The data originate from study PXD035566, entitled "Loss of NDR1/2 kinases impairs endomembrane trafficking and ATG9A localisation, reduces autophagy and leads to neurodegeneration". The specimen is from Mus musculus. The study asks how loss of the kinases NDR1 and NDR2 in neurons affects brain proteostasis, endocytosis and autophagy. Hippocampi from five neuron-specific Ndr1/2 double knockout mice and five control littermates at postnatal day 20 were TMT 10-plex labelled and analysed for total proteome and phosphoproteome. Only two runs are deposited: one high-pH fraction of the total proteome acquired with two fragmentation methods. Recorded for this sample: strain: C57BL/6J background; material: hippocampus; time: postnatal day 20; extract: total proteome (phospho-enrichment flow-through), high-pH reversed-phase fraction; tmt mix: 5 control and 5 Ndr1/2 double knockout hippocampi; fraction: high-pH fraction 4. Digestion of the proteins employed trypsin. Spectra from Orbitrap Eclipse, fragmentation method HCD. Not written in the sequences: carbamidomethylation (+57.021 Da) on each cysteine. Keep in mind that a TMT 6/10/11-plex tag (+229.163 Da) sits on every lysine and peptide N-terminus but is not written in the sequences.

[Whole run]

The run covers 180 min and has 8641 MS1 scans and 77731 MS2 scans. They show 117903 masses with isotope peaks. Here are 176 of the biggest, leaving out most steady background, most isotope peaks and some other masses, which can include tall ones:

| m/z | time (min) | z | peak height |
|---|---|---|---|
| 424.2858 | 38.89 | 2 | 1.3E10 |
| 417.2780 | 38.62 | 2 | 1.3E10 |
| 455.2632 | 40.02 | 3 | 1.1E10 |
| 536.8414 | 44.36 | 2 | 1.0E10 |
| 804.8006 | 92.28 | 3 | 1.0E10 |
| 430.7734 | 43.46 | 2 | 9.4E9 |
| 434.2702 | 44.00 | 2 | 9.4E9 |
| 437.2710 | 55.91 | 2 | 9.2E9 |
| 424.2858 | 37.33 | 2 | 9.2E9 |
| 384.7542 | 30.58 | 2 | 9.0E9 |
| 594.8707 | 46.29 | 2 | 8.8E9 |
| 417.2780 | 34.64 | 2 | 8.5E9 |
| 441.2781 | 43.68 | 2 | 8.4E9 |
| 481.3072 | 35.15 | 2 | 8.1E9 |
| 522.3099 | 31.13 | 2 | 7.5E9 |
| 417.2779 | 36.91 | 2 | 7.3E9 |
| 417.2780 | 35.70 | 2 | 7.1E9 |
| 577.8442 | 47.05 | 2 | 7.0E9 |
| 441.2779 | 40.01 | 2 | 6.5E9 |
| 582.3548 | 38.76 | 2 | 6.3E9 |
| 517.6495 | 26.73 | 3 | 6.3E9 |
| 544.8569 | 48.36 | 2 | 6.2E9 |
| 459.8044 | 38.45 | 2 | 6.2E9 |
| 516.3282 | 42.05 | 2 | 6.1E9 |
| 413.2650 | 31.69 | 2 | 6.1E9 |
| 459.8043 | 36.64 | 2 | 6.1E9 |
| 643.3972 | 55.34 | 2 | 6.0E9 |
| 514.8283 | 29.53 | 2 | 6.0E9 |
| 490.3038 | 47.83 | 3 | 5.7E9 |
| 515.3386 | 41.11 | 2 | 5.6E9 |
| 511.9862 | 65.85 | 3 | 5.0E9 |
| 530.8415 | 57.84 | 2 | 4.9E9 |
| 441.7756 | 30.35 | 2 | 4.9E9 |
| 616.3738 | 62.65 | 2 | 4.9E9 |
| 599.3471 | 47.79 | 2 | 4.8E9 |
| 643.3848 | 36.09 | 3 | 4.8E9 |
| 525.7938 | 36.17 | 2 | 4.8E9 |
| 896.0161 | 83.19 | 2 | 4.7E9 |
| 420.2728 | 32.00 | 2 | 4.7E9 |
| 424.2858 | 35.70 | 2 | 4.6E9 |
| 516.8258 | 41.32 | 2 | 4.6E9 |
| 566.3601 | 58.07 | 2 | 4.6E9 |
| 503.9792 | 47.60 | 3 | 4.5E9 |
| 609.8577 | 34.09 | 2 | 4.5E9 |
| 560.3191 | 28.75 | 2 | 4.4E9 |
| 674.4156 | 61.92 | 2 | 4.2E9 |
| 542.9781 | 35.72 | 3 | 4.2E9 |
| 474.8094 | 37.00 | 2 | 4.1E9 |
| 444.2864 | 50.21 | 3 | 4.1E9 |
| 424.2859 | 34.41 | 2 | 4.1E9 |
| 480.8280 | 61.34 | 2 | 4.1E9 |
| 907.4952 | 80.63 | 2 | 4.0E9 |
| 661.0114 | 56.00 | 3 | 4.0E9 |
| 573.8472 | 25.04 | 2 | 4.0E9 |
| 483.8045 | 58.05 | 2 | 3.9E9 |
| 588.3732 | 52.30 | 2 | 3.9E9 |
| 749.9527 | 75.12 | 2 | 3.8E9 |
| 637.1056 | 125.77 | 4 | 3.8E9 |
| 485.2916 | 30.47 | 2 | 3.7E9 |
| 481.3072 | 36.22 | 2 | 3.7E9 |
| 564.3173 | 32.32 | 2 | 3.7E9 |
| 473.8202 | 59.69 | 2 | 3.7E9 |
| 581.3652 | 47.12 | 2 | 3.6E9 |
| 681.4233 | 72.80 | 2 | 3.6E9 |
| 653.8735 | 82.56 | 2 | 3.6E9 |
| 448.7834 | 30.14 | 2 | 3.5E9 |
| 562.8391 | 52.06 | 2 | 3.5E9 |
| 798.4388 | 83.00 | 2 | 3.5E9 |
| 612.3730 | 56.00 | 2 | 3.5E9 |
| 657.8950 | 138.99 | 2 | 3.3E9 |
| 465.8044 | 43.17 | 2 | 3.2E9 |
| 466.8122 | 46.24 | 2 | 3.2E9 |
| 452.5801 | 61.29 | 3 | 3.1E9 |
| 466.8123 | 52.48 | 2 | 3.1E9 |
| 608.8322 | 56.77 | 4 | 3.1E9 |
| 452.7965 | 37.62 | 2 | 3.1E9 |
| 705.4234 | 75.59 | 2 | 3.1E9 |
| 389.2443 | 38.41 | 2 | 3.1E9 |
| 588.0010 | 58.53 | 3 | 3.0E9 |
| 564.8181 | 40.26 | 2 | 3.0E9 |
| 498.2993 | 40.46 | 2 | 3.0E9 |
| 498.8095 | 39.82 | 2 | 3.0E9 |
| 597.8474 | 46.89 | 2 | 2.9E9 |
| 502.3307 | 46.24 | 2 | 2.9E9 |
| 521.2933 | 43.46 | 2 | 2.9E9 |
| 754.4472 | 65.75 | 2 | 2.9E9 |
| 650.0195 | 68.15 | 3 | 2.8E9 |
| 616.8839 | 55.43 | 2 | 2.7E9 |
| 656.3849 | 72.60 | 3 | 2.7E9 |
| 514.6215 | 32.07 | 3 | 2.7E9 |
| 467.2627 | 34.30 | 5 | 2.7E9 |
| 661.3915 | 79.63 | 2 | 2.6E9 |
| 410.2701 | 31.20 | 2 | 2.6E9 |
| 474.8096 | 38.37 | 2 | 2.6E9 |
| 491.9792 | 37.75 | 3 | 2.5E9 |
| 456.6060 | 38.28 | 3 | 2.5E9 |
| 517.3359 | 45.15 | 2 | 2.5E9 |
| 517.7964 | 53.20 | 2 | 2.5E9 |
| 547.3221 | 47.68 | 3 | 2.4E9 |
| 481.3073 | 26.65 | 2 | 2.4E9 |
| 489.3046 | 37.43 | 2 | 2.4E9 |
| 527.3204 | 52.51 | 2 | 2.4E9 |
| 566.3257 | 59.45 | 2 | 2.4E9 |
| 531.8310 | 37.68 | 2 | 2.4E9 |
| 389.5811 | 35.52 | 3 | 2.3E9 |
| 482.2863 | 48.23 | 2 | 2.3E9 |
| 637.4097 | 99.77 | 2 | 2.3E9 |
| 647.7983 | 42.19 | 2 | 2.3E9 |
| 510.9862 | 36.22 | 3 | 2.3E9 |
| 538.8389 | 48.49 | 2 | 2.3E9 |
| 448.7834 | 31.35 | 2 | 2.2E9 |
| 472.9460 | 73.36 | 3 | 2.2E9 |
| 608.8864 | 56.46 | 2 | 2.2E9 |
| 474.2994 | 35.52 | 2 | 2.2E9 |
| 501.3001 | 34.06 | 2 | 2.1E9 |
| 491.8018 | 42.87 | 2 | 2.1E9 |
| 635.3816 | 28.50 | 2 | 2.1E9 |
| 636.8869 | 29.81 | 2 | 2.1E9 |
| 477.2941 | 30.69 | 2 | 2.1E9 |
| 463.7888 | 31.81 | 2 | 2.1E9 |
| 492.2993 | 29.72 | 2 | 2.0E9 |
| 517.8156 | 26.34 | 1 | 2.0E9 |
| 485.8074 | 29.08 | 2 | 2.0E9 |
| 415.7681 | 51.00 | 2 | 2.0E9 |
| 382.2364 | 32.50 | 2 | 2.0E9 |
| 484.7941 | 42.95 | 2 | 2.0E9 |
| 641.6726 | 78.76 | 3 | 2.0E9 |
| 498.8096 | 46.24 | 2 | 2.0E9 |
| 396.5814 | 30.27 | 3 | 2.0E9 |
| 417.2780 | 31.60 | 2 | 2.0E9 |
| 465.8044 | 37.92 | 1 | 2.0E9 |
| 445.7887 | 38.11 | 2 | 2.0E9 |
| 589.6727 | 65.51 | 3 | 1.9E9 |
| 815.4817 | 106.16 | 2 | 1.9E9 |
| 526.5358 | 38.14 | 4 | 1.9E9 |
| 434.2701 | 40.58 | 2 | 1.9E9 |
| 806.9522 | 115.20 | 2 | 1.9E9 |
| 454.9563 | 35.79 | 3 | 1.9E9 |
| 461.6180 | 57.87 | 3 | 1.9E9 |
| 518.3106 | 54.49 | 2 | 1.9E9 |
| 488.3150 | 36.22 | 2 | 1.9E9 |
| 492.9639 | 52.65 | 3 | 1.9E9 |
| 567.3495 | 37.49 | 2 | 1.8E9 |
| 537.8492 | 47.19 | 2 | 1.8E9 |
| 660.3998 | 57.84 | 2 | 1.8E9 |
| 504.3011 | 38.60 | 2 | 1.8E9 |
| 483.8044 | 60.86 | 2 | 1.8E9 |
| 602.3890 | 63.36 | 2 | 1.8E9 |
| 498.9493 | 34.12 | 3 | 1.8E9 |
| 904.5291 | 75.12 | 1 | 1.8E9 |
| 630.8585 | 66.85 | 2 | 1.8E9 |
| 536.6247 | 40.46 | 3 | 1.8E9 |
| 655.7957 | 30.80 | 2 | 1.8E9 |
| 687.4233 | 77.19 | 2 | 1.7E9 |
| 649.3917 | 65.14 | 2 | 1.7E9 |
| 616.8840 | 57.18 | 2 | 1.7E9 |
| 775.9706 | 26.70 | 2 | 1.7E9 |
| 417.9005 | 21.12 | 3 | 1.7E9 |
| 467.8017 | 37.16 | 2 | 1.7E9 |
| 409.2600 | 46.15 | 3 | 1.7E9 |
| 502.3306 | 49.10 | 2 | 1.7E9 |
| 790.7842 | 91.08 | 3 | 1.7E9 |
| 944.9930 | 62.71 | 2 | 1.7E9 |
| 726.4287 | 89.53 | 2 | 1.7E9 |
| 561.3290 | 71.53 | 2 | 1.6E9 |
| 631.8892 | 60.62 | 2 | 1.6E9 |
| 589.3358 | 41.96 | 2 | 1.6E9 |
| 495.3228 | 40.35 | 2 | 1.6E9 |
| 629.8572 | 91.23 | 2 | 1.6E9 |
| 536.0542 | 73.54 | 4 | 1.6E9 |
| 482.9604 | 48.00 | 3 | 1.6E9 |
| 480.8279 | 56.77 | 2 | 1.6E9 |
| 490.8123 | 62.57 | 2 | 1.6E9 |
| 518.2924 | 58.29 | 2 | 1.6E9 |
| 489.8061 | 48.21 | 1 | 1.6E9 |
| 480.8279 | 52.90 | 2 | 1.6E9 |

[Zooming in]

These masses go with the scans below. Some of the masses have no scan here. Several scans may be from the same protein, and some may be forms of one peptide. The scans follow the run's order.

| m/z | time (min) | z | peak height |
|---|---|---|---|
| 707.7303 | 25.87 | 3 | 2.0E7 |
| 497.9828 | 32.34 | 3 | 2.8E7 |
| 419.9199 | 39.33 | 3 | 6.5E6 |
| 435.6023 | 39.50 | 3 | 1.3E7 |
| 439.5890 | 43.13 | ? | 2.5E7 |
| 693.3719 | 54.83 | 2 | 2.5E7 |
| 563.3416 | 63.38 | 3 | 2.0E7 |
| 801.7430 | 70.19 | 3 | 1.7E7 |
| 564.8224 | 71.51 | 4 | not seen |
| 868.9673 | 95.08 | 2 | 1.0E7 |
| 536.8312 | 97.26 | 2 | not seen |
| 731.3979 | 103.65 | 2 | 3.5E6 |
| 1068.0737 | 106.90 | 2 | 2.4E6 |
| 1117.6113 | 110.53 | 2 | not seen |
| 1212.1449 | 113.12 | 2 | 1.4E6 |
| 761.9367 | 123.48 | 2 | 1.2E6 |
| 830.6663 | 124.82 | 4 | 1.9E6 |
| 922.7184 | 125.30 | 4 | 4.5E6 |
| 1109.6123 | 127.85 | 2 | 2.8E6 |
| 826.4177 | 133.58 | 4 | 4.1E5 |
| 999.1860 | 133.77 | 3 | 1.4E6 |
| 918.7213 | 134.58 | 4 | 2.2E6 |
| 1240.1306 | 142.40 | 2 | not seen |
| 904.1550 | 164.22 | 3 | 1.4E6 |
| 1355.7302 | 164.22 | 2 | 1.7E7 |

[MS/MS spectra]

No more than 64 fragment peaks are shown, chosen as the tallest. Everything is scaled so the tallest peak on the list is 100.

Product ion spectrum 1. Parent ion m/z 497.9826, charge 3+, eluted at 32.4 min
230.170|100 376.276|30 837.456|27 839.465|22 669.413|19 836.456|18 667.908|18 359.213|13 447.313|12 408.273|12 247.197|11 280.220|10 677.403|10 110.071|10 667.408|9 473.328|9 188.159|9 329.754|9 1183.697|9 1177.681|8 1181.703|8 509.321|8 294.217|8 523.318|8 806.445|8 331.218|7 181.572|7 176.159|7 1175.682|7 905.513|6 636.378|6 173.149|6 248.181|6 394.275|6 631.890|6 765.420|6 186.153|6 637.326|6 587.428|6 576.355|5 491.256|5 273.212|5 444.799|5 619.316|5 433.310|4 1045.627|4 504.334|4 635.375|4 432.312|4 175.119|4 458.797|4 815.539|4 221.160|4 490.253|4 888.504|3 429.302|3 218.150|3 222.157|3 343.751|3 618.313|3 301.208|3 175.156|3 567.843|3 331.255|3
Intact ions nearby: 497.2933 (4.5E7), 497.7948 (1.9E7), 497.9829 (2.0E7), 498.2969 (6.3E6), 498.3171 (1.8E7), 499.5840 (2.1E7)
Best candidate: KVETEAK
Certainty: confident
What each peak is:
  230.170 whole tag
  294.217 b1^2
  343.751 b2^2
  376.276 y1
  408.273 b3^2
  429.302 y2-18
  447.313 y2
  458.797 b4^2
  523.318 b5^2
  576.355 y3
  587.428 b1
  677.403 y4
  806.445 y5
  815.539 b3
  905.513 y6
  1045.627 b5

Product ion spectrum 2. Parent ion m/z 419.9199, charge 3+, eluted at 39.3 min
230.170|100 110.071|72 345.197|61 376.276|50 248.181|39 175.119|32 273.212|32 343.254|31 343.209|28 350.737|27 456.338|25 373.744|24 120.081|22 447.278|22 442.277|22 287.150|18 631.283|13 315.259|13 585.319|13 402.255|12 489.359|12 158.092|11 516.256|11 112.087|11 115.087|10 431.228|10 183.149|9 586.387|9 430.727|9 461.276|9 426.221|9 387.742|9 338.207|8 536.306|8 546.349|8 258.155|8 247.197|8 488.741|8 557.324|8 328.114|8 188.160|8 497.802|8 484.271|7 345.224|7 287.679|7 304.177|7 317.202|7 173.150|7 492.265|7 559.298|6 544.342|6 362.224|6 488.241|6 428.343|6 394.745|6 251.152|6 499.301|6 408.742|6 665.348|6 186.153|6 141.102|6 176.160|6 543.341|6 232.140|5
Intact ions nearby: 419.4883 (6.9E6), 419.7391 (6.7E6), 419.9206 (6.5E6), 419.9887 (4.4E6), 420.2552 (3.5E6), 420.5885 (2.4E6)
Best candidate: DRTLTPLGR
Certainty: confident
What each peak is:
  112.087 imm R-17
  158.092 y1-17
  175.119 y1
  230.170 whole tag
  232.140 y2
  251.152 b2^2
  317.202 a1
  345.197 b1
  345.224 y3
  408.742 b5^2
  442.277 y4
  484.271 b2-17
  585.319 b3-17

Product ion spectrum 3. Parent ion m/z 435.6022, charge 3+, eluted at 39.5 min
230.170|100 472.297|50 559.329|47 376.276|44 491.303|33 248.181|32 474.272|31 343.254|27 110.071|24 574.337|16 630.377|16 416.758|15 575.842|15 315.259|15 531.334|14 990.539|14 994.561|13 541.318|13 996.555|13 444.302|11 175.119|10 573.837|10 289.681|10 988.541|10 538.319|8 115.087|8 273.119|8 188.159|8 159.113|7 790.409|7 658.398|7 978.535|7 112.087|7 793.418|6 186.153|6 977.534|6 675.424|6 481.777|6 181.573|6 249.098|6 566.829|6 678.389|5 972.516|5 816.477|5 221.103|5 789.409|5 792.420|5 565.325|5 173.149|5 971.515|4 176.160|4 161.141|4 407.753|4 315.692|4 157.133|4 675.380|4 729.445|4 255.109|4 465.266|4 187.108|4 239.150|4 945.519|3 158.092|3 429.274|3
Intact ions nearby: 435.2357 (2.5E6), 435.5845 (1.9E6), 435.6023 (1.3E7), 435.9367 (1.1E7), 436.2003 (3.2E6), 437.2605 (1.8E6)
Best candidate: LESVRDK
Certainty: confident
What each peak is:
  112.087 imm R-17
  159.113 SV-28 internal
  187.108 SV internal
  230.170 whole tag
  315.259 a1
  315.692 y3-17^2
  343.254 b1
  376.276 y1
  407.753 b5^2
  444.302 a2
  465.266 b6^2
  472.297 b2
  474.272 y2-17
  481.777 y6^2
  491.303 y2
  531.334 a3
  541.318 b3-18
  559.329 b3
  630.377 y3-17
  658.398 b4
  729.445 y4-17
  816.477 y5-17
  945.519 y6-17

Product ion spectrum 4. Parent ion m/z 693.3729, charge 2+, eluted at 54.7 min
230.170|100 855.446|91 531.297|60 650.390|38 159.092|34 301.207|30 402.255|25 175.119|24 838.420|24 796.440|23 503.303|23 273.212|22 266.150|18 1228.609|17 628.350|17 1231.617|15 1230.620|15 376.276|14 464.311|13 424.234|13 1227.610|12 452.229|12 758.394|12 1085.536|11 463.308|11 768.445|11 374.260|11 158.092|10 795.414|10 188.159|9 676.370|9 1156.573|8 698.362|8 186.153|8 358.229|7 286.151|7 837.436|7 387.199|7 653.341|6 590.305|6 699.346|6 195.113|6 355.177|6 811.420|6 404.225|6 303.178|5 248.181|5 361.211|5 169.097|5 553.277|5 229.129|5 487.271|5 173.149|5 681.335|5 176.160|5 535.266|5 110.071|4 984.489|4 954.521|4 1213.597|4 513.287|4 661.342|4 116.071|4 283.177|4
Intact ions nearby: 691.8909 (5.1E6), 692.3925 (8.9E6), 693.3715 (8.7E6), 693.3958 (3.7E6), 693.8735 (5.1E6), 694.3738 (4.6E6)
Best candidate: ATEPPAWTGAR
Certainty: confident
What each peak is:
  158.092 y1-17
  159.092 imm W
  169.097 PA internal
  175.119 y1
  195.113 PP internal
  229.129 y2-17
  230.170 whole tag
  266.150 PPA internal
  273.212 a1
  286.151 y3-17
  301.207 b1
  303.178 y3
  355.177 PAW internal
  374.260 a2
  387.199 y4-17
  402.255 b2
  404.225 y4
  452.229 PPAW internal
  503.303 a3
  513.287 b3-18
  531.297 b3
  553.277 PPAWT internal
  590.305 y5
  628.350 b4
  661.342 y6
  758.394 y7
  768.445 a6
  796.440 b6
  837.436 y8-18
  838.420 y8-17
  855.446 y8
  984.489 y9
  1085.536 y10

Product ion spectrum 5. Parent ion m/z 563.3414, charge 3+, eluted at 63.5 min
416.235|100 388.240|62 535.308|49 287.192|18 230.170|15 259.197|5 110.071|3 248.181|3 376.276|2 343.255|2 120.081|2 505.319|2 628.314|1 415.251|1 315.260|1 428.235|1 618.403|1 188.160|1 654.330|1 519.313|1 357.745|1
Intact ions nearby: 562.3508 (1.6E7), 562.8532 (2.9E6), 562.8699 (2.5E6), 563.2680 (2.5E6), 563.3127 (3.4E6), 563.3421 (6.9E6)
Best candidate: RAATLAQELEK
Certainty: probable
What each peak is:
  230.170 whole tag
  376.276 y1
  505.319 y2
  618.403 y3

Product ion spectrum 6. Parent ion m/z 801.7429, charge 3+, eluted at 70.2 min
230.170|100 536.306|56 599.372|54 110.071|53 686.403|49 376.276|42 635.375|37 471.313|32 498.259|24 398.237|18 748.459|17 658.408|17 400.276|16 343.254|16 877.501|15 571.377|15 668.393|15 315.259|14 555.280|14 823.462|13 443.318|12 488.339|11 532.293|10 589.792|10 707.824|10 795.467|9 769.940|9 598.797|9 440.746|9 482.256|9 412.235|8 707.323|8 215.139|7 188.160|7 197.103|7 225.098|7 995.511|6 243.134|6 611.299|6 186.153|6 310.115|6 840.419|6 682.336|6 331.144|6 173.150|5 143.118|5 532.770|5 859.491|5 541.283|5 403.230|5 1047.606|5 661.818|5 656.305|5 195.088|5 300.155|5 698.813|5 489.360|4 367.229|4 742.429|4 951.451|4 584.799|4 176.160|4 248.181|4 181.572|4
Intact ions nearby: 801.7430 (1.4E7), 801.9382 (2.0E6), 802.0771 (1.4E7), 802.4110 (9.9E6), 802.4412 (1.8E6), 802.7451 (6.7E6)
Best candidate: IGAQSHGDNSCGIEIVCK
Certainty: confident
What each peak is:
  110.071 imm H
  195.088 HG internal
  197.103 SH-28 internal
  215.139 IE-28 internal
  225.098 SH internal
  230.170 whole tag
  243.134 IE internal
  300.155 GIE internal
  310.115 HGD internal
  315.259 a1
  331.144 CGI internal
  343.254 b1
  376.276 y1
  400.276 b2
  403.230 b6-18^2
  412.235 b6^2
  440.746 b7^2
  443.318 a3
  471.313 b3
  498.259 b8^2
  536.306 y2
  555.280 b9^2
  571.377 a4
  589.792 b10-18^2
  598.797 b10^2
  599.372 b4
  635.375 y3
  658.408 a5
  668.393 b5-18
  686.403 b5
  698.813 b12-17^2
  707.323 b12^2
  707.824 b12^2 isotope
  748.459 y4
  795.467 a6
  823.462 b6
  859.491 y5-18
  877.501 y5
  995.511 b8
  1047.606 y7

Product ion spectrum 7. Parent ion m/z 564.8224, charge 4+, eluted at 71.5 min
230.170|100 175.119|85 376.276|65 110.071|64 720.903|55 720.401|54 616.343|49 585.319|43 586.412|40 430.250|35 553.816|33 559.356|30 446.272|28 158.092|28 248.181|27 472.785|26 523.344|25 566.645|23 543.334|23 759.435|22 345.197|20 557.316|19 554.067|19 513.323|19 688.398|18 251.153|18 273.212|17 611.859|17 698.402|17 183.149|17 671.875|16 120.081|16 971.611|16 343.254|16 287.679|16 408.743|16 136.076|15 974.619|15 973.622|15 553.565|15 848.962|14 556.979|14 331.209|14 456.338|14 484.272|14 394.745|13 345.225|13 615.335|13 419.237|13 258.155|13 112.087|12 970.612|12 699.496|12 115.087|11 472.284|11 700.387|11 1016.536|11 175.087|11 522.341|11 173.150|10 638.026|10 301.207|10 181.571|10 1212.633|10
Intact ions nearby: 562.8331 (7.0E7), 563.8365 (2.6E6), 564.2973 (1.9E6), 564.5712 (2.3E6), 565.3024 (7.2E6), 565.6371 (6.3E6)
Best candidate: DRTLTPLGREQAELTGLR at M+1
Certainty: confident
What each peak is:
  112.087 imm R-17
  158.092 y1-17
  175.119 y1
  230.170 whole tag
  251.153 b2^2
  345.197 b1
  345.225 y3
  408.743 b5^2
  446.272 y4
  472.284 RTLT internal
  484.272 b2-17
  559.356 y5
  585.319 b3-17
  611.859 b9-17^2
  615.335 y11^2
  671.875 y12^2
  688.398 y6
  698.402 b4-17
  720.401 y13^2
  720.903 y13^2 isotope
  759.435 y7
  848.962 b13^2
  1016.536 y9
  1212.633 y11-17

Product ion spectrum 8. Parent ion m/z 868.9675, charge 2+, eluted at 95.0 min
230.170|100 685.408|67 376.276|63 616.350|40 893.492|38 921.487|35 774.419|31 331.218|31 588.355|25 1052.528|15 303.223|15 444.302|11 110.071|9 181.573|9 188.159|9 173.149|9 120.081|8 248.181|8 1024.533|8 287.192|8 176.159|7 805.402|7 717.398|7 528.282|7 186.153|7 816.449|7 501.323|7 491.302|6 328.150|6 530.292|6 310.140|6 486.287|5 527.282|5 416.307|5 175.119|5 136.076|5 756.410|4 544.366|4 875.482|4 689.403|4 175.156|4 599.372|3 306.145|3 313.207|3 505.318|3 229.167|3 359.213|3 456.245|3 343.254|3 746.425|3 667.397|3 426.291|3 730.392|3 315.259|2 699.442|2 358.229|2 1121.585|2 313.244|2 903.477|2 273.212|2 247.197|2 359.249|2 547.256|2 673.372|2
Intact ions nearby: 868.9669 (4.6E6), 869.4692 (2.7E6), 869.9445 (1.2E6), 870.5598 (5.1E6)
Best candidate: TLGDTGFMPPDK
Certainty: confident
What each peak is:
  120.081 imm F
  230.170 whole tag
  303.223 a1
  306.145 TGF internal
  310.140 PPD internal
  331.218 b1
  359.249 y1-17
  376.276 y1
  416.307 a2
  426.291 b2-18
  444.302 b2
  491.302 y2
  501.323 b3
  588.355 y3
  616.350 b4
  667.397 y4-18
  685.408 y4
  689.403 a5
  717.398 b5
  746.425 a6
  756.410 b6-18
  774.419 b6
  816.449 y5
  893.492 a7
  903.477 b7-18
  921.487 b7
  1024.533 a8
  1052.528 b8
  1121.585 y8

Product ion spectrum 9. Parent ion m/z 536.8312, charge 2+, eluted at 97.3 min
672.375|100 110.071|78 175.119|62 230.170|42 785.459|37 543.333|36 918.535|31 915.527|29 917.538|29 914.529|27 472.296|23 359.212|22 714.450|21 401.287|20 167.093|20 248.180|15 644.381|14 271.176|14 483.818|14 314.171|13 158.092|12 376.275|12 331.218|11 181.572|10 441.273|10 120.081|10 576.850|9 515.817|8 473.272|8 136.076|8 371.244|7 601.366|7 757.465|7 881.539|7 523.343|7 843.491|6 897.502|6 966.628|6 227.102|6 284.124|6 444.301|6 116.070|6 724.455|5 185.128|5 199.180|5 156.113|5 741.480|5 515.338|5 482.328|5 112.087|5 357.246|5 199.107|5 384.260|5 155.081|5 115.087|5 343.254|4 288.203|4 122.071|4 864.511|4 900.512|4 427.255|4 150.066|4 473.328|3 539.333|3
Best candidate: ELAELIR
Certainty: likely
Close rivals: ELAEILR [unlikely]; EIAELLR [unlikely]; ELAELLR [unlikely]
These differ only by I and L, which have the same mass.
What each peak is under the best match:
  112.087 imm R-17
  158.092 y1-17
  175.119 y1
  185.128 LA internal
  230.170 whole tag
  271.176 y2-17
  288.203 y2
  314.171 LAE internal
  331.218 a1
  359.212 b1
  384.260 y3-17
  401.287 y3
  427.255 LAEL internal
  444.301 a2
  472.296 b2
  515.338 a3
  543.333 b3
  601.366 y5
  644.381 a4
  672.375 b4
  714.450 y6
  757.465 a5
  785.459 b5

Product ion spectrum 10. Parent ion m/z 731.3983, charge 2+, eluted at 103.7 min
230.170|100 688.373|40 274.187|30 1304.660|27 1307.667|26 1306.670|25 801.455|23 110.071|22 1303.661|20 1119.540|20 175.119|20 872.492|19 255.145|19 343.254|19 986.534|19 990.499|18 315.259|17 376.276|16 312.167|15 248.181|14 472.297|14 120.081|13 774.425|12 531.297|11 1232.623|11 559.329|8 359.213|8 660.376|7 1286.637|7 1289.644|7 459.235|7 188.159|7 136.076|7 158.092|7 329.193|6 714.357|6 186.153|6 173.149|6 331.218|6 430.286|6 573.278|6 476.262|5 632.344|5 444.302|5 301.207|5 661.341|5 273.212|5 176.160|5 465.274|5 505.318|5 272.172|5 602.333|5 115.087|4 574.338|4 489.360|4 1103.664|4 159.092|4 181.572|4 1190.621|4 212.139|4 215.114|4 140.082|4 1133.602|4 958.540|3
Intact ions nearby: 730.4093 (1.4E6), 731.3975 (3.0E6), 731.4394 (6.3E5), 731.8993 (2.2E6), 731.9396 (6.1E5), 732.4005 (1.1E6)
Best candidate: LESELANFGPR
Certainty: confident
What each peak is:
  120.081 imm F
  158.092 y1-17
  175.119 y1
  230.170 whole tag
  255.145 y2-17
  272.172 y2
  312.167 y3-17
  315.259 a1
  329.193 y3
  343.254 b1
  444.302 a2
  459.235 y4-17
  472.297 b2
  476.262 y4
  559.329 b3
  573.278 y5-17
  660.376 a4
  661.341 y6
  688.373 b4
  774.425 y7
  801.455 b5
  872.492 b6
  958.540 a7
  986.534 b7
  990.499 y9
  1119.540 y10
  1133.602 b8
  1190.621 b9

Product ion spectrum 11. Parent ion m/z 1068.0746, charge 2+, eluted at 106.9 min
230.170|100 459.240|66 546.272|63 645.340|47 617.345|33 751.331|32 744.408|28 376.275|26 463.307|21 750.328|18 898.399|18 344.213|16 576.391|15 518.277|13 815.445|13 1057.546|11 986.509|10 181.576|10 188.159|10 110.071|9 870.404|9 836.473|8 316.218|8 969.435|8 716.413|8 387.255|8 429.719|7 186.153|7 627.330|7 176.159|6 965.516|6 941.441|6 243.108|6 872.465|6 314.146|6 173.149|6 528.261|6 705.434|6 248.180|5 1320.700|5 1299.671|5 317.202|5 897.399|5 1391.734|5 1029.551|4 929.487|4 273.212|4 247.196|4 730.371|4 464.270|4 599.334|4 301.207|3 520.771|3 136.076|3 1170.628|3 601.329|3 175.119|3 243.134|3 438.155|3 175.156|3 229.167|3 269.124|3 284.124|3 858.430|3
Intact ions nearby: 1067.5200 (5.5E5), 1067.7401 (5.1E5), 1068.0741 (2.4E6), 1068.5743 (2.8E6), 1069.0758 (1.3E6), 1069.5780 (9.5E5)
Best candidate: NDSVVAGGGAIEMELSK
Certainty: confident
What each peak is:
  230.170 whole tag
  243.108 AGGG internal
  243.134 IE internal
  316.218 a1
  344.213 b1
  376.275 y1
  459.240 b2
  463.307 y2
  518.277 a3
  528.261 b3-18
  546.272 b3
  576.391 y3
  617.345 a4
  627.330 b4-18
  645.340 b4
  705.434 y4
  716.413 a5
  744.408 b5
  815.445 b6
  836.473 y5
  872.465 b7
  929.487 b8
  965.516 y6
  986.509 b9
  1029.551 a10
  1057.546 b10
  1170.628 b11
  1299.671 b12
  1320.700 y11
  1391.734 y12

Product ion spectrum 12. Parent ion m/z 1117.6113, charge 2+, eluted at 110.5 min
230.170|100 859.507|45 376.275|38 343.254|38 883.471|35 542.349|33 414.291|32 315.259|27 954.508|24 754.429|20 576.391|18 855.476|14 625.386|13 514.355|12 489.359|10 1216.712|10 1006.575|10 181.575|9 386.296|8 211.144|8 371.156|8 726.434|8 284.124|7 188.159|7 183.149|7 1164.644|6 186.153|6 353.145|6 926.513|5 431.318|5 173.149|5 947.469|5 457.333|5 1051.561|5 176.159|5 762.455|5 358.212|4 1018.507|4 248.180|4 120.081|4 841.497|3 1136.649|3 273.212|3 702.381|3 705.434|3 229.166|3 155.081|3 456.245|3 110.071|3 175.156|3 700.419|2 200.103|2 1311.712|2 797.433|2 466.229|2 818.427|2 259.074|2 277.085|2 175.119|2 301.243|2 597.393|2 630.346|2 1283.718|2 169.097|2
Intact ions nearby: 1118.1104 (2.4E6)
Best candidate: LAQM[Oxidation]EEAPLFPGESIK
Certainty: confident
What each peak is:
  120.081 imm F
  155.081 PG internal
  169.097 AP internal
  183.149 PL-28 internal
  200.103 AQ internal
  211.144 PL internal
  230.170 whole tag
  259.074 M[Oxidation]E-18 internal
  277.085 M[Oxidation]E internal
  284.124 PGE internal
  315.259 a1
  343.254 b1
  358.212 PLF internal
  371.156 PGES internal
  376.275 y1
  386.296 a2
  414.291 b2
  489.359 y2
  514.355 a3
  542.349 b3
  576.391 y3
  625.386 b4-64
  705.434 y4
  754.429 b5-64
  762.455 y5
  818.427 b5
  841.497 y6-18
  859.507 y6
  883.471 b6-64
  947.469 b6
  954.508 b7-64
  1006.575 y7
  1018.507 b7
  1051.561 b8-64
  1164.644 b9-64
  1216.712 y9
  1311.712 b10-64

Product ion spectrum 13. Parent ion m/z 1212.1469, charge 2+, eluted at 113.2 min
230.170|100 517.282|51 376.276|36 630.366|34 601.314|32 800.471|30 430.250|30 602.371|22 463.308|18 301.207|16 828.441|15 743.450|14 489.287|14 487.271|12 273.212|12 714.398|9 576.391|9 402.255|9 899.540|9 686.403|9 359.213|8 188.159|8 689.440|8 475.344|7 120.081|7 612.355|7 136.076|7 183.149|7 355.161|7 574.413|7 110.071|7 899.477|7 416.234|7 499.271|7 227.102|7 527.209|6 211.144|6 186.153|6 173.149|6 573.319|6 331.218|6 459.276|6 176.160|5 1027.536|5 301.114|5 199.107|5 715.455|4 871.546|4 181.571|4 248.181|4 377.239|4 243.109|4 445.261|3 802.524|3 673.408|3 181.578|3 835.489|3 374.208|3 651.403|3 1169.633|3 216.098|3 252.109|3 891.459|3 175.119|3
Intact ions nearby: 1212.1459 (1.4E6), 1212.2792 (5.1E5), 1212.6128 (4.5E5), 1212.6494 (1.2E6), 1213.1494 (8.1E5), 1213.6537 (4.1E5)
Best candidate: AESLIGVYPEQGDCVISK
Certainty: confident
What each peak is:
  136.076 imm Y
  199.107 PE-28 internal
  227.102 PE internal
  230.170 whole tag
  273.212 a1
  301.114 QGD internal
  301.207 b1
  355.161 PEQ internal
  376.276 y1
  402.255 a2
  430.250 b2
  463.308 y2
  489.287 a3
  499.271 b3-18
  517.282 b3
  527.209 PEQGD internal
  576.391 y3
  602.371 a4
  612.355 b4-18
  630.366 b4
  715.455 a5
  743.450 b5
  800.471 b6
  835.489 y5
  871.546 a7
  899.540 b7

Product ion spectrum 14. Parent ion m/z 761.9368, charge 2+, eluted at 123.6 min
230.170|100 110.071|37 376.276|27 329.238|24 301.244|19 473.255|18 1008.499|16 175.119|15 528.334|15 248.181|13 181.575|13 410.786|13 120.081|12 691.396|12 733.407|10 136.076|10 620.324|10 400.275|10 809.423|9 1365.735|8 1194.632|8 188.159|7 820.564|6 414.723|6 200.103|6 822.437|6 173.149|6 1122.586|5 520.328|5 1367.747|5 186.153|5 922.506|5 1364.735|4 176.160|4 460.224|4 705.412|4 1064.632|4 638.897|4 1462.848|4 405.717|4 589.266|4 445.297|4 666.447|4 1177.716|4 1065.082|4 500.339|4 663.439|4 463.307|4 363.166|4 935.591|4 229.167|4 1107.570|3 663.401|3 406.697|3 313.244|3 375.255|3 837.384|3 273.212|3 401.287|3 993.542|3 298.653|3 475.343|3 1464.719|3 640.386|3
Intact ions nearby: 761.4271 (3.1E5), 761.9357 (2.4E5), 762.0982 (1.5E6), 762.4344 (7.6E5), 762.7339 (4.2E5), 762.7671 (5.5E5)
Best candidate: VYSTELAELIR
Certainty: confident
What each peak is:
  136.076 imm Y
  175.119 y1
  230.170 whole tag
  301.244 a1
  329.238 b1
  401.287 y3
  809.423 b5
  922.506 b6
  993.542 b7
  1122.586 b8
  1194.632 y10

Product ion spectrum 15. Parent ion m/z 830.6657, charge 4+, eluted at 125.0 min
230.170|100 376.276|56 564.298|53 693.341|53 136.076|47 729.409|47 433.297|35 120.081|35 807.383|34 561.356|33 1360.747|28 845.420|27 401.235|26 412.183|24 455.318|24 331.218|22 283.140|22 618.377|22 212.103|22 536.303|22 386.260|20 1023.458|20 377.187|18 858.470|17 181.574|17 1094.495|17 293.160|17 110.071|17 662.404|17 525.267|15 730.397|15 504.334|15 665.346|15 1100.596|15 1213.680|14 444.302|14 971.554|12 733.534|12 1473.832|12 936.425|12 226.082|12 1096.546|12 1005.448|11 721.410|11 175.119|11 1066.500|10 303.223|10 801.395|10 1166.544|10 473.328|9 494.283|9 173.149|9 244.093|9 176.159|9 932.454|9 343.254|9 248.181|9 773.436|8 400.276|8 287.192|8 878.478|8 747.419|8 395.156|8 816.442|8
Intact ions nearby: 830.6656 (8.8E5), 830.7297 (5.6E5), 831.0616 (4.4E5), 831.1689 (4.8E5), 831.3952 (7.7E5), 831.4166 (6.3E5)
Best candidate: GGGYENESAYPNAELIFLEIHNIHVM[Oxidation]R at M+1
Certainty: probable
What each peak is:
  110.071 imm H
  120.081 imm F
  136.076 imm Y
  175.119 y1
  230.170 whole tag
  283.140 PNA internal
  287.192 b1
  401.235 b3
  412.183 PNAE internal
  494.283 y4-64
  525.267 PNAEL internal
  536.303 a4
  564.298 b4
  665.346 a5
  693.341 b5
  721.410 y6-64
  807.383 b6
  858.470 y7-64
  936.425 b7
  971.554 y8-64
  1005.448 b8-18
  1023.458 b8
  1066.500 a9
  1094.495 b9
  1100.596 y9-64
  1213.680 y10-64
  1360.747 y11-64
  1473.832 y12-64

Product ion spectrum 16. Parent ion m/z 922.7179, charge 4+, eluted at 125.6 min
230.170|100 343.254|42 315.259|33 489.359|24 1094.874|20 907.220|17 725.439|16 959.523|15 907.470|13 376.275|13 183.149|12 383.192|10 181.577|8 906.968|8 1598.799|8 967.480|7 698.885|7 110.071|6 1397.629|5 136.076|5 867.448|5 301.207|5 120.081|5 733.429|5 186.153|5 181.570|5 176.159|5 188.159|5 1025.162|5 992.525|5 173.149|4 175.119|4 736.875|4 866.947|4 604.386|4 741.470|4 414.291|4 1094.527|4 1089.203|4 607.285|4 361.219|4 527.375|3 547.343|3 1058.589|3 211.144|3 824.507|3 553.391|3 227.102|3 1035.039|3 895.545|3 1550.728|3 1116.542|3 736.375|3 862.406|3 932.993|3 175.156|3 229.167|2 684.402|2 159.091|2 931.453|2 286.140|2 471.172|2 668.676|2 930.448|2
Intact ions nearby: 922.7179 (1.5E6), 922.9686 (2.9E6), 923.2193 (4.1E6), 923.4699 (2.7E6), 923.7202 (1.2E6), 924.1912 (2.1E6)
Best candidate: LPIGDVATQYFADRDM[Oxidation]FCAGRVPEEDLK
Certainty: probable
What each peak is:
  120.081 imm F
  136.076 imm Y
  230.170 whole tag
  286.140 IGD internal
  315.259 a1
  343.254 b1
  376.275 y1
  383.192 PIGD internal
  471.172 PEED internal
  489.359 y2
  553.391 b3
  604.386 y3
  725.439 b5
  733.429 y4
  824.507 b6
  895.545 b7
  959.523 y6
  1058.589 y7

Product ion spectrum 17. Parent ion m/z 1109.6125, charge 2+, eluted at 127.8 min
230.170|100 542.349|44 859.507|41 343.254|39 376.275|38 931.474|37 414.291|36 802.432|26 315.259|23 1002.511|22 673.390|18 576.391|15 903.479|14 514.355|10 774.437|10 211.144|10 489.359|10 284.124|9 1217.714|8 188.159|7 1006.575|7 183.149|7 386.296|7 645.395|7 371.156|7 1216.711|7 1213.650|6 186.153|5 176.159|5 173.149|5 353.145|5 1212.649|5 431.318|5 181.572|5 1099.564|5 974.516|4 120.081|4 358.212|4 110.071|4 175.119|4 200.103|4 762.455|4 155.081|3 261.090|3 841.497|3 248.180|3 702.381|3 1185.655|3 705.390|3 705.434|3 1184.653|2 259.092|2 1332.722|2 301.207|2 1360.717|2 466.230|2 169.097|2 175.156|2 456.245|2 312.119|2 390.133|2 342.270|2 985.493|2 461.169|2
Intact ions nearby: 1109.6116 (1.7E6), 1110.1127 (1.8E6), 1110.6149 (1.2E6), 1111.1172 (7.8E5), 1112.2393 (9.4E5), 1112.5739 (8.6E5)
Against scan 12, the neutral mass is about 16.00 Da lighter. Recurring here: scan 12's y1, y2, y3, y4, y5, y6, y7 and y9. Shifted by that mass: that scan's b5 to 802.432, b6 to 931.474, b7 to 1002.511.
Best candidate: LAQMEEAPLFPGESIK
Certainty: confident
What each peak is:
  120.081 imm F
  155.081 PG internal
  169.097 AP internal
  183.149 PL-28 internal
  200.103 AQ internal
  211.144 PL internal
  230.170 whole tag
  259.092 EE internal
  261.090 ME internal
  284.124 PGE internal
  315.259 a1
  343.254 b1
  358.212 PLF internal
  371.156 PGES internal
  376.275 y1
  386.296 a2
  390.133 MEE internal
  414.291 b2
  461.169 MEEA internal
  489.359 y2
  514.355 a3
  542.349 b3
  576.391 y3
  645.395 a4
  673.390 b4
  705.434 y4
  762.455 y5
  774.437 a5
  802.432 b5
  841.497 y6-18
  859.507 y6
  903.479 a6
  931.474 b6
  974.516 a7
  985.493 b7-17
  1002.511 b7
  1006.575 y7
  1099.564 b8
  1184.653 a9
  1185.655 a9 isotope
  1212.649 b9
  1213.650 b9 isotope
  1216.711 y9
  1217.714 y9 isotope

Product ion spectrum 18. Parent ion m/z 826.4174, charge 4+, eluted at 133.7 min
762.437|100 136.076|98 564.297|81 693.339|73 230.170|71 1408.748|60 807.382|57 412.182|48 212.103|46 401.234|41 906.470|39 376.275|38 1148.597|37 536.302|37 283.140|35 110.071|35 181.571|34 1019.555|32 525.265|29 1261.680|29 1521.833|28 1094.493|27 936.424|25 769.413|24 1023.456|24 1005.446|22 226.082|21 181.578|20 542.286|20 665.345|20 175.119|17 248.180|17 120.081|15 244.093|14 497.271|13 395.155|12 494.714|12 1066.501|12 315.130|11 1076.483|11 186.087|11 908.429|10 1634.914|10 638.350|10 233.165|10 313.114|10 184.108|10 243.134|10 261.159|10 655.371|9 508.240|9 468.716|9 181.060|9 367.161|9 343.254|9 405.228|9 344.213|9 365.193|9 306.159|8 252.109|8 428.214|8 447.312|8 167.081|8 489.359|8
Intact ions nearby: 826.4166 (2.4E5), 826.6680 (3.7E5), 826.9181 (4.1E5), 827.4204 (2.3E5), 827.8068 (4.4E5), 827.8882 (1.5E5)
Best candidate: GGGYENESAYPNAELIFLEIHNIHVMR
Certainty: confident
What each peak is:
  110.071 imm H
  120.081 imm F
  136.076 imm Y
  175.119 y1
  184.108 PN-28 internal
  186.087 NA internal
  212.103 PN internal
  226.082 EN-18 internal
  230.170 whole tag
  233.165 IF-28 internal
  243.134 EL internal
  244.093 EN internal
  252.109 HN internal
  261.159 IF internal
  283.140 PNA internal
  306.159 y2
  315.130 NAE internal
  344.213 b2
  365.193 IHN internal
  401.234 b3
  405.228 y3
  412.182 PNAE internal
  428.214 NAEL internal
  525.265 PNAEL internal
  536.302 a4
  542.286 y4
  564.297 b4
  638.350 PNAELI internal
  655.371 y5
  665.345 a5
  693.339 b5
  769.413 y6
  807.382 b6
  906.470 y7
  908.429 a7
  936.424 b7
  1005.446 b8-18
  1019.555 y8
  1023.456 b8
  1066.501 a9
  1076.483 b9-18
  1094.493 b9
  1148.597 y9
  1261.680 y10
  1408.748 y11
  1521.833 y12
  1634.914 y13

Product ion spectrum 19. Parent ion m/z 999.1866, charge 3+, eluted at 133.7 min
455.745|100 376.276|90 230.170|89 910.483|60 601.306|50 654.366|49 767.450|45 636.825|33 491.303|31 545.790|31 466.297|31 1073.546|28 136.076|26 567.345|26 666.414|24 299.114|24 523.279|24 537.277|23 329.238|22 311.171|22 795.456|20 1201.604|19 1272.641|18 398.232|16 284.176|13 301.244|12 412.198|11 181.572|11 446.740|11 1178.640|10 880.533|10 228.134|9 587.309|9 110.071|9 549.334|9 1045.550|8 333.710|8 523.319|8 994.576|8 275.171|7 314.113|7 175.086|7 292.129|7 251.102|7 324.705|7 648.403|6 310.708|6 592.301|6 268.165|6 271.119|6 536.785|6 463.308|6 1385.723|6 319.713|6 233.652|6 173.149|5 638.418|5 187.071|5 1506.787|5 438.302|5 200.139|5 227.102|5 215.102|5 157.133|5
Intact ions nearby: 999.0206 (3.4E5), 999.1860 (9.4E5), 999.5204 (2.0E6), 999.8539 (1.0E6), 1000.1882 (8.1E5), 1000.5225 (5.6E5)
Best candidate: VHTVEDYQAIVDAEW[Oxidation]NILYDK
Certainty: likely
What each peak is:
  110.071 imm H
  136.076 imm Y
  187.071 DA internal
  200.139 NI-28 internal
  215.102 VD internal
  228.134 NI internal
  230.170 whole tag
  233.652 b2^2
  275.171 b3-18^2
  284.176 b3^2
  292.129 YQ internal
  301.244 a1
  324.705 b4-18^2
  329.238 b1
  333.710 b4^2
  376.276 y1
  398.232 b5^2
  438.302 a2
  446.740 b6-18^2
  455.745 b6^2
  466.297 b2
  491.303 y2
  537.277 b7^2
  549.334 b3-18
  567.345 b3
  592.301 b8-18^2
  601.306 b8^2
  636.825 b9^2
  638.418 a4
  648.403 b4-18
  654.366 y3
  666.414 b4
  767.450 y4
  795.456 b5
  880.533 y5
  910.483 b6
  994.576 y6
  1045.550 a7
  1073.546 b7
  1178.640 y7-18
  1201.604 b8
  1272.641 b9
  1385.723 b10

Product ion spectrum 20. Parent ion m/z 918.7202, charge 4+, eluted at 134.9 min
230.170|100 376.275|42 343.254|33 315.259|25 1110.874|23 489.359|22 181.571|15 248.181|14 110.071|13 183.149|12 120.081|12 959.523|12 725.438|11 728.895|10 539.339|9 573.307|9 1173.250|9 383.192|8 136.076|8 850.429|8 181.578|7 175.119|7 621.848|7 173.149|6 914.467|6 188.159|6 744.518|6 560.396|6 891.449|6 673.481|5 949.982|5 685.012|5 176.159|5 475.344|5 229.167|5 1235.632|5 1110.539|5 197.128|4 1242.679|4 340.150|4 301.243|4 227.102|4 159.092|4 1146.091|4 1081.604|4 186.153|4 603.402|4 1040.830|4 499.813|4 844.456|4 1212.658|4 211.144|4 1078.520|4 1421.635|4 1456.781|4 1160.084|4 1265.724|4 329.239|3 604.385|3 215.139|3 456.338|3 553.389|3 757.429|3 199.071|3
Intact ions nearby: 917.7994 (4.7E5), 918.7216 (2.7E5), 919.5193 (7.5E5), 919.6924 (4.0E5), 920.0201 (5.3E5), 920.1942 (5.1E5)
Against scan 16, this peptide measures about 15.99 Da lighter. Shared peaks include scan 16's b1, b3, b5, y1, y2, y3 and y6.
Best candidate: LPIGDVATQYFADRDMFCAGRVPEEDLK
Certainty: probable
What each peak is:
  120.081 imm F
  136.076 imm Y
  230.170 whole tag
  315.259 a1
  343.254 b1
  376.275 y1
  383.192 PIGD internal
  489.359 y2
  553.389 b3
  604.385 y3
  725.438 b5
  844.456 y5-18
  914.467 parent-17^4
  959.523 y6
  1110.539 y27^3
Likely co-fragmented peptide: VEDALSYLDQVK [z=2] - y2 475.344, b3 573.307, y3 603.402, b5 757.429, y7 1081.604, b9 1235.632, y9 1265.724

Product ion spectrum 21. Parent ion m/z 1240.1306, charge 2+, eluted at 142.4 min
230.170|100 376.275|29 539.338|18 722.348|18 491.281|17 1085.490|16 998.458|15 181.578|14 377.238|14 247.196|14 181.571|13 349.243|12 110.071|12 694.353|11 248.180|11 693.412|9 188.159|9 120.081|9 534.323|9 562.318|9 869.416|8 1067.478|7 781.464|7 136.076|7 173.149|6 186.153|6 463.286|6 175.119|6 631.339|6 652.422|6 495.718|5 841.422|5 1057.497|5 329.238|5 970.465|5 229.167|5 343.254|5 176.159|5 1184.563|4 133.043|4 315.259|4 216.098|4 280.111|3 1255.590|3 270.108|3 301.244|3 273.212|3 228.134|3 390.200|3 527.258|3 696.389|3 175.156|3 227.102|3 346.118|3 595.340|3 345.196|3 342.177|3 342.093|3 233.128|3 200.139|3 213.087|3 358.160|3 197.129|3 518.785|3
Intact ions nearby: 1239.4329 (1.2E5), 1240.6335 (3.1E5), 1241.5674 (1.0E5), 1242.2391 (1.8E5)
Best candidate: FNACFESVATNIDEIYK
Certainty: confident
What each peak is:
  120.081 imm F
  133.043 imm C(cam)
  136.076 imm Y
  230.170 whole tag
  346.118 NAC internal
  349.243 a1
  358.160 IDE internal
  376.275 y1
  377.238 b1
  463.286 a2
  491.281 b2
  534.323 a3
  539.338 y2
  562.318 b3
  652.422 y3
  694.353 a4
  722.348 b4
  781.464 y4
  841.422 a5
  869.416 b5
  970.465 a6
  998.458 b6
  1057.497 a7
  1067.478 b7-18
  1085.490 b7
  1184.563 b8
  1255.590 b9

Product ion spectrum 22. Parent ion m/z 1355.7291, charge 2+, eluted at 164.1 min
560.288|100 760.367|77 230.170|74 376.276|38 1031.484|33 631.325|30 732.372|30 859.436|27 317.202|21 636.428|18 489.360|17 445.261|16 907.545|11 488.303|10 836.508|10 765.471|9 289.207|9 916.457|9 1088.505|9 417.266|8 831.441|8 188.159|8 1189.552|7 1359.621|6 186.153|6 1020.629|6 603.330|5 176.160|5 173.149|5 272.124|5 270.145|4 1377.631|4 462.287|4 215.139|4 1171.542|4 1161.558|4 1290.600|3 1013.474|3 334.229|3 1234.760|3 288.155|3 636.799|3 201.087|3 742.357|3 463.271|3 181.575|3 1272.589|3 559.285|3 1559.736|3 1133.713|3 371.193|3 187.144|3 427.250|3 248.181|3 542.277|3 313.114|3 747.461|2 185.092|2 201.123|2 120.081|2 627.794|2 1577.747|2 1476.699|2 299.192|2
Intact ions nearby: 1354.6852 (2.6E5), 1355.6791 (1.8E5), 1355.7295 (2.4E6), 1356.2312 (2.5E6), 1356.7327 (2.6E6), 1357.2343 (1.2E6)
Best candidate: SQDAEVGDGTTSVTLLAAEFLK
Certainty: confident
What each peak is:
  120.081 imm F
  187.144 TL-28 internal
  201.087 AE internal
  201.123 VT internal
  215.139 TL internal
  230.170 whole tag
  270.145 TSV-18 internal
  272.124 VGD internal
  288.155 TSV internal
  289.207 a1
  317.202 b1
  376.276 y1
  417.266 a2
  427.250 b2-18
  445.261 b2
  489.360 y2
  542.277 b3-18
  560.288 b3
  603.330 a4
  631.325 b4
  636.428 y3
  732.372 a5
  742.357 b5-18
  747.461 y4-18
  760.367 b5
  765.471 y4
  831.441 a6
  836.508 y5
  859.436 b6
  907.545 y6
  916.457 b7
  1013.474 b8-18
  1020.629 y7
  1031.484 b8
  1088.505 b9
  1133.713 y8
  1161.558 a10
  1171.542 b10-18
  1189.552 b10
  1234.760 y9
  1272.589 b11-18
  1290.600 b11
  1359.621 b12-18
  1377.631 b12
  1476.699 b13
  1559.736 b14-18
  1577.747 b14

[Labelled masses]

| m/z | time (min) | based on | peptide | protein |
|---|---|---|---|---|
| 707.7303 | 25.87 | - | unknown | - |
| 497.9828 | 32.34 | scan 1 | KVETEAK | Smc1a |
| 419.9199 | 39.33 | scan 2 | DRTLTPLGR | Pgam5 |
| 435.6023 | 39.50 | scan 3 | LESVRDK | Smc1a |
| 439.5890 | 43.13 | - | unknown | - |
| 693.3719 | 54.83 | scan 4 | ATEPPAWTGAR | Pgam5 |
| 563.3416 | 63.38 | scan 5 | RAATLAQELEK | Smc1a |
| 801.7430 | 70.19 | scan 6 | IGAQSHGDNSCGIEIVCK | Mtmr1 |
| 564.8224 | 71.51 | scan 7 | DRTLTPLGREQAELTGLR at M+1 | Pgam5 |
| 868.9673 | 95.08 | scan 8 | TLGDTGFMPPDK | Pgam5 |
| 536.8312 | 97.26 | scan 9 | ELAELIR (I or L uncertain) | Nek4 (or a close relative) |
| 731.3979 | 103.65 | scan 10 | LESELANFGPR | Smc1a |
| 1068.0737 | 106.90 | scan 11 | NDSVVAGGGAIEMELSK | Cct7 |
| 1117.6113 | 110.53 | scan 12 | LAQM[Oxidation]EEAPLFPGESIK | Mtmr1 |
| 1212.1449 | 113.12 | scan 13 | AESLIGVYPEQGDCVISK | Smc1a |
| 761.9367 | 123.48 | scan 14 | VYSTELAELIR | Nek4 |
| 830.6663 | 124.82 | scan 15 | GGGYENESAYPNAELIFLEIHNIHVM[Oxidation]R at M+1 | Mtmr1 |
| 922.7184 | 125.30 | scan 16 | LPIGDVATQYFADRDM[Oxidation]FCAGRVPEEDLK | Cct7 |
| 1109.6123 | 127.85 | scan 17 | LAQMEEAPLFPGESIK | Mtmr1 |
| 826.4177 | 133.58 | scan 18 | GGGYENESAYPNAELIFLEIHNIHVMR | Mtmr1 |
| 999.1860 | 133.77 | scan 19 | VHTVEDYQAIVDAEW[Oxidation]NILYDK (uncertain) | Cct7, if the peptide is right |
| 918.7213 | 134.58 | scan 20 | LPIGDVATQYFADRDMFCAGRVPEEDLK | Cct7 |
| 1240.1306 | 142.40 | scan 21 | FNACFESVATNIDEIYK | Smc1a |
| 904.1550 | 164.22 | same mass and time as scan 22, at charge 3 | SQDAEVGDGTTSVTLLAAEFLK | Cct7 |
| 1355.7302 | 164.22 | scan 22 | SQDAEVGDGTTSVTLLAAEFLK | Cct7 |

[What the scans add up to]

- Scans 1, 3, 5, 10, 13 and 21: 6 peptides of Structural maintenance of chromosomes protein 1A (Smc1a, Q9CU62). These scans cover residues 385-395, 414-420, 737-747, 1031-1037, 1070-1086 and 1197-1214 of its 1233 residues.
- Scans 2, 4, 7 and 8: 4 peptides of Serine/threonine-protein phosphatase PGAM5, mitochondrial (Pgam5, Q8BX10). These scans cover residues 41-51, 116-133 and 273-284 of its 288 residues.
- Scans 6, 12, 15, 17 and 18: 3 peptides of Phosphatidylinositol-3-phosphate phosphatase MTMR1 (Mtmr1, Q9Z2C4). These scans cover residues 96-111, 164-181 and 359-385 of its 669 residues.
- Scans 9 and 14: 2 peptides of Serine/threonine-protein kinase Nek4 (Nek4, Q9Z1J2). These scans cover residues 229-239 of its 792 residues. 1 of the peptides could also come from a close relative.
- Scans 11, 16, 20 and 22: 3 peptides of T-complex protein 1 subunit eta (Cct7, P80313). These scans cover residues 85-106, 293-320 and 402-418 of its 544 residues. Scan 19 may belong here too.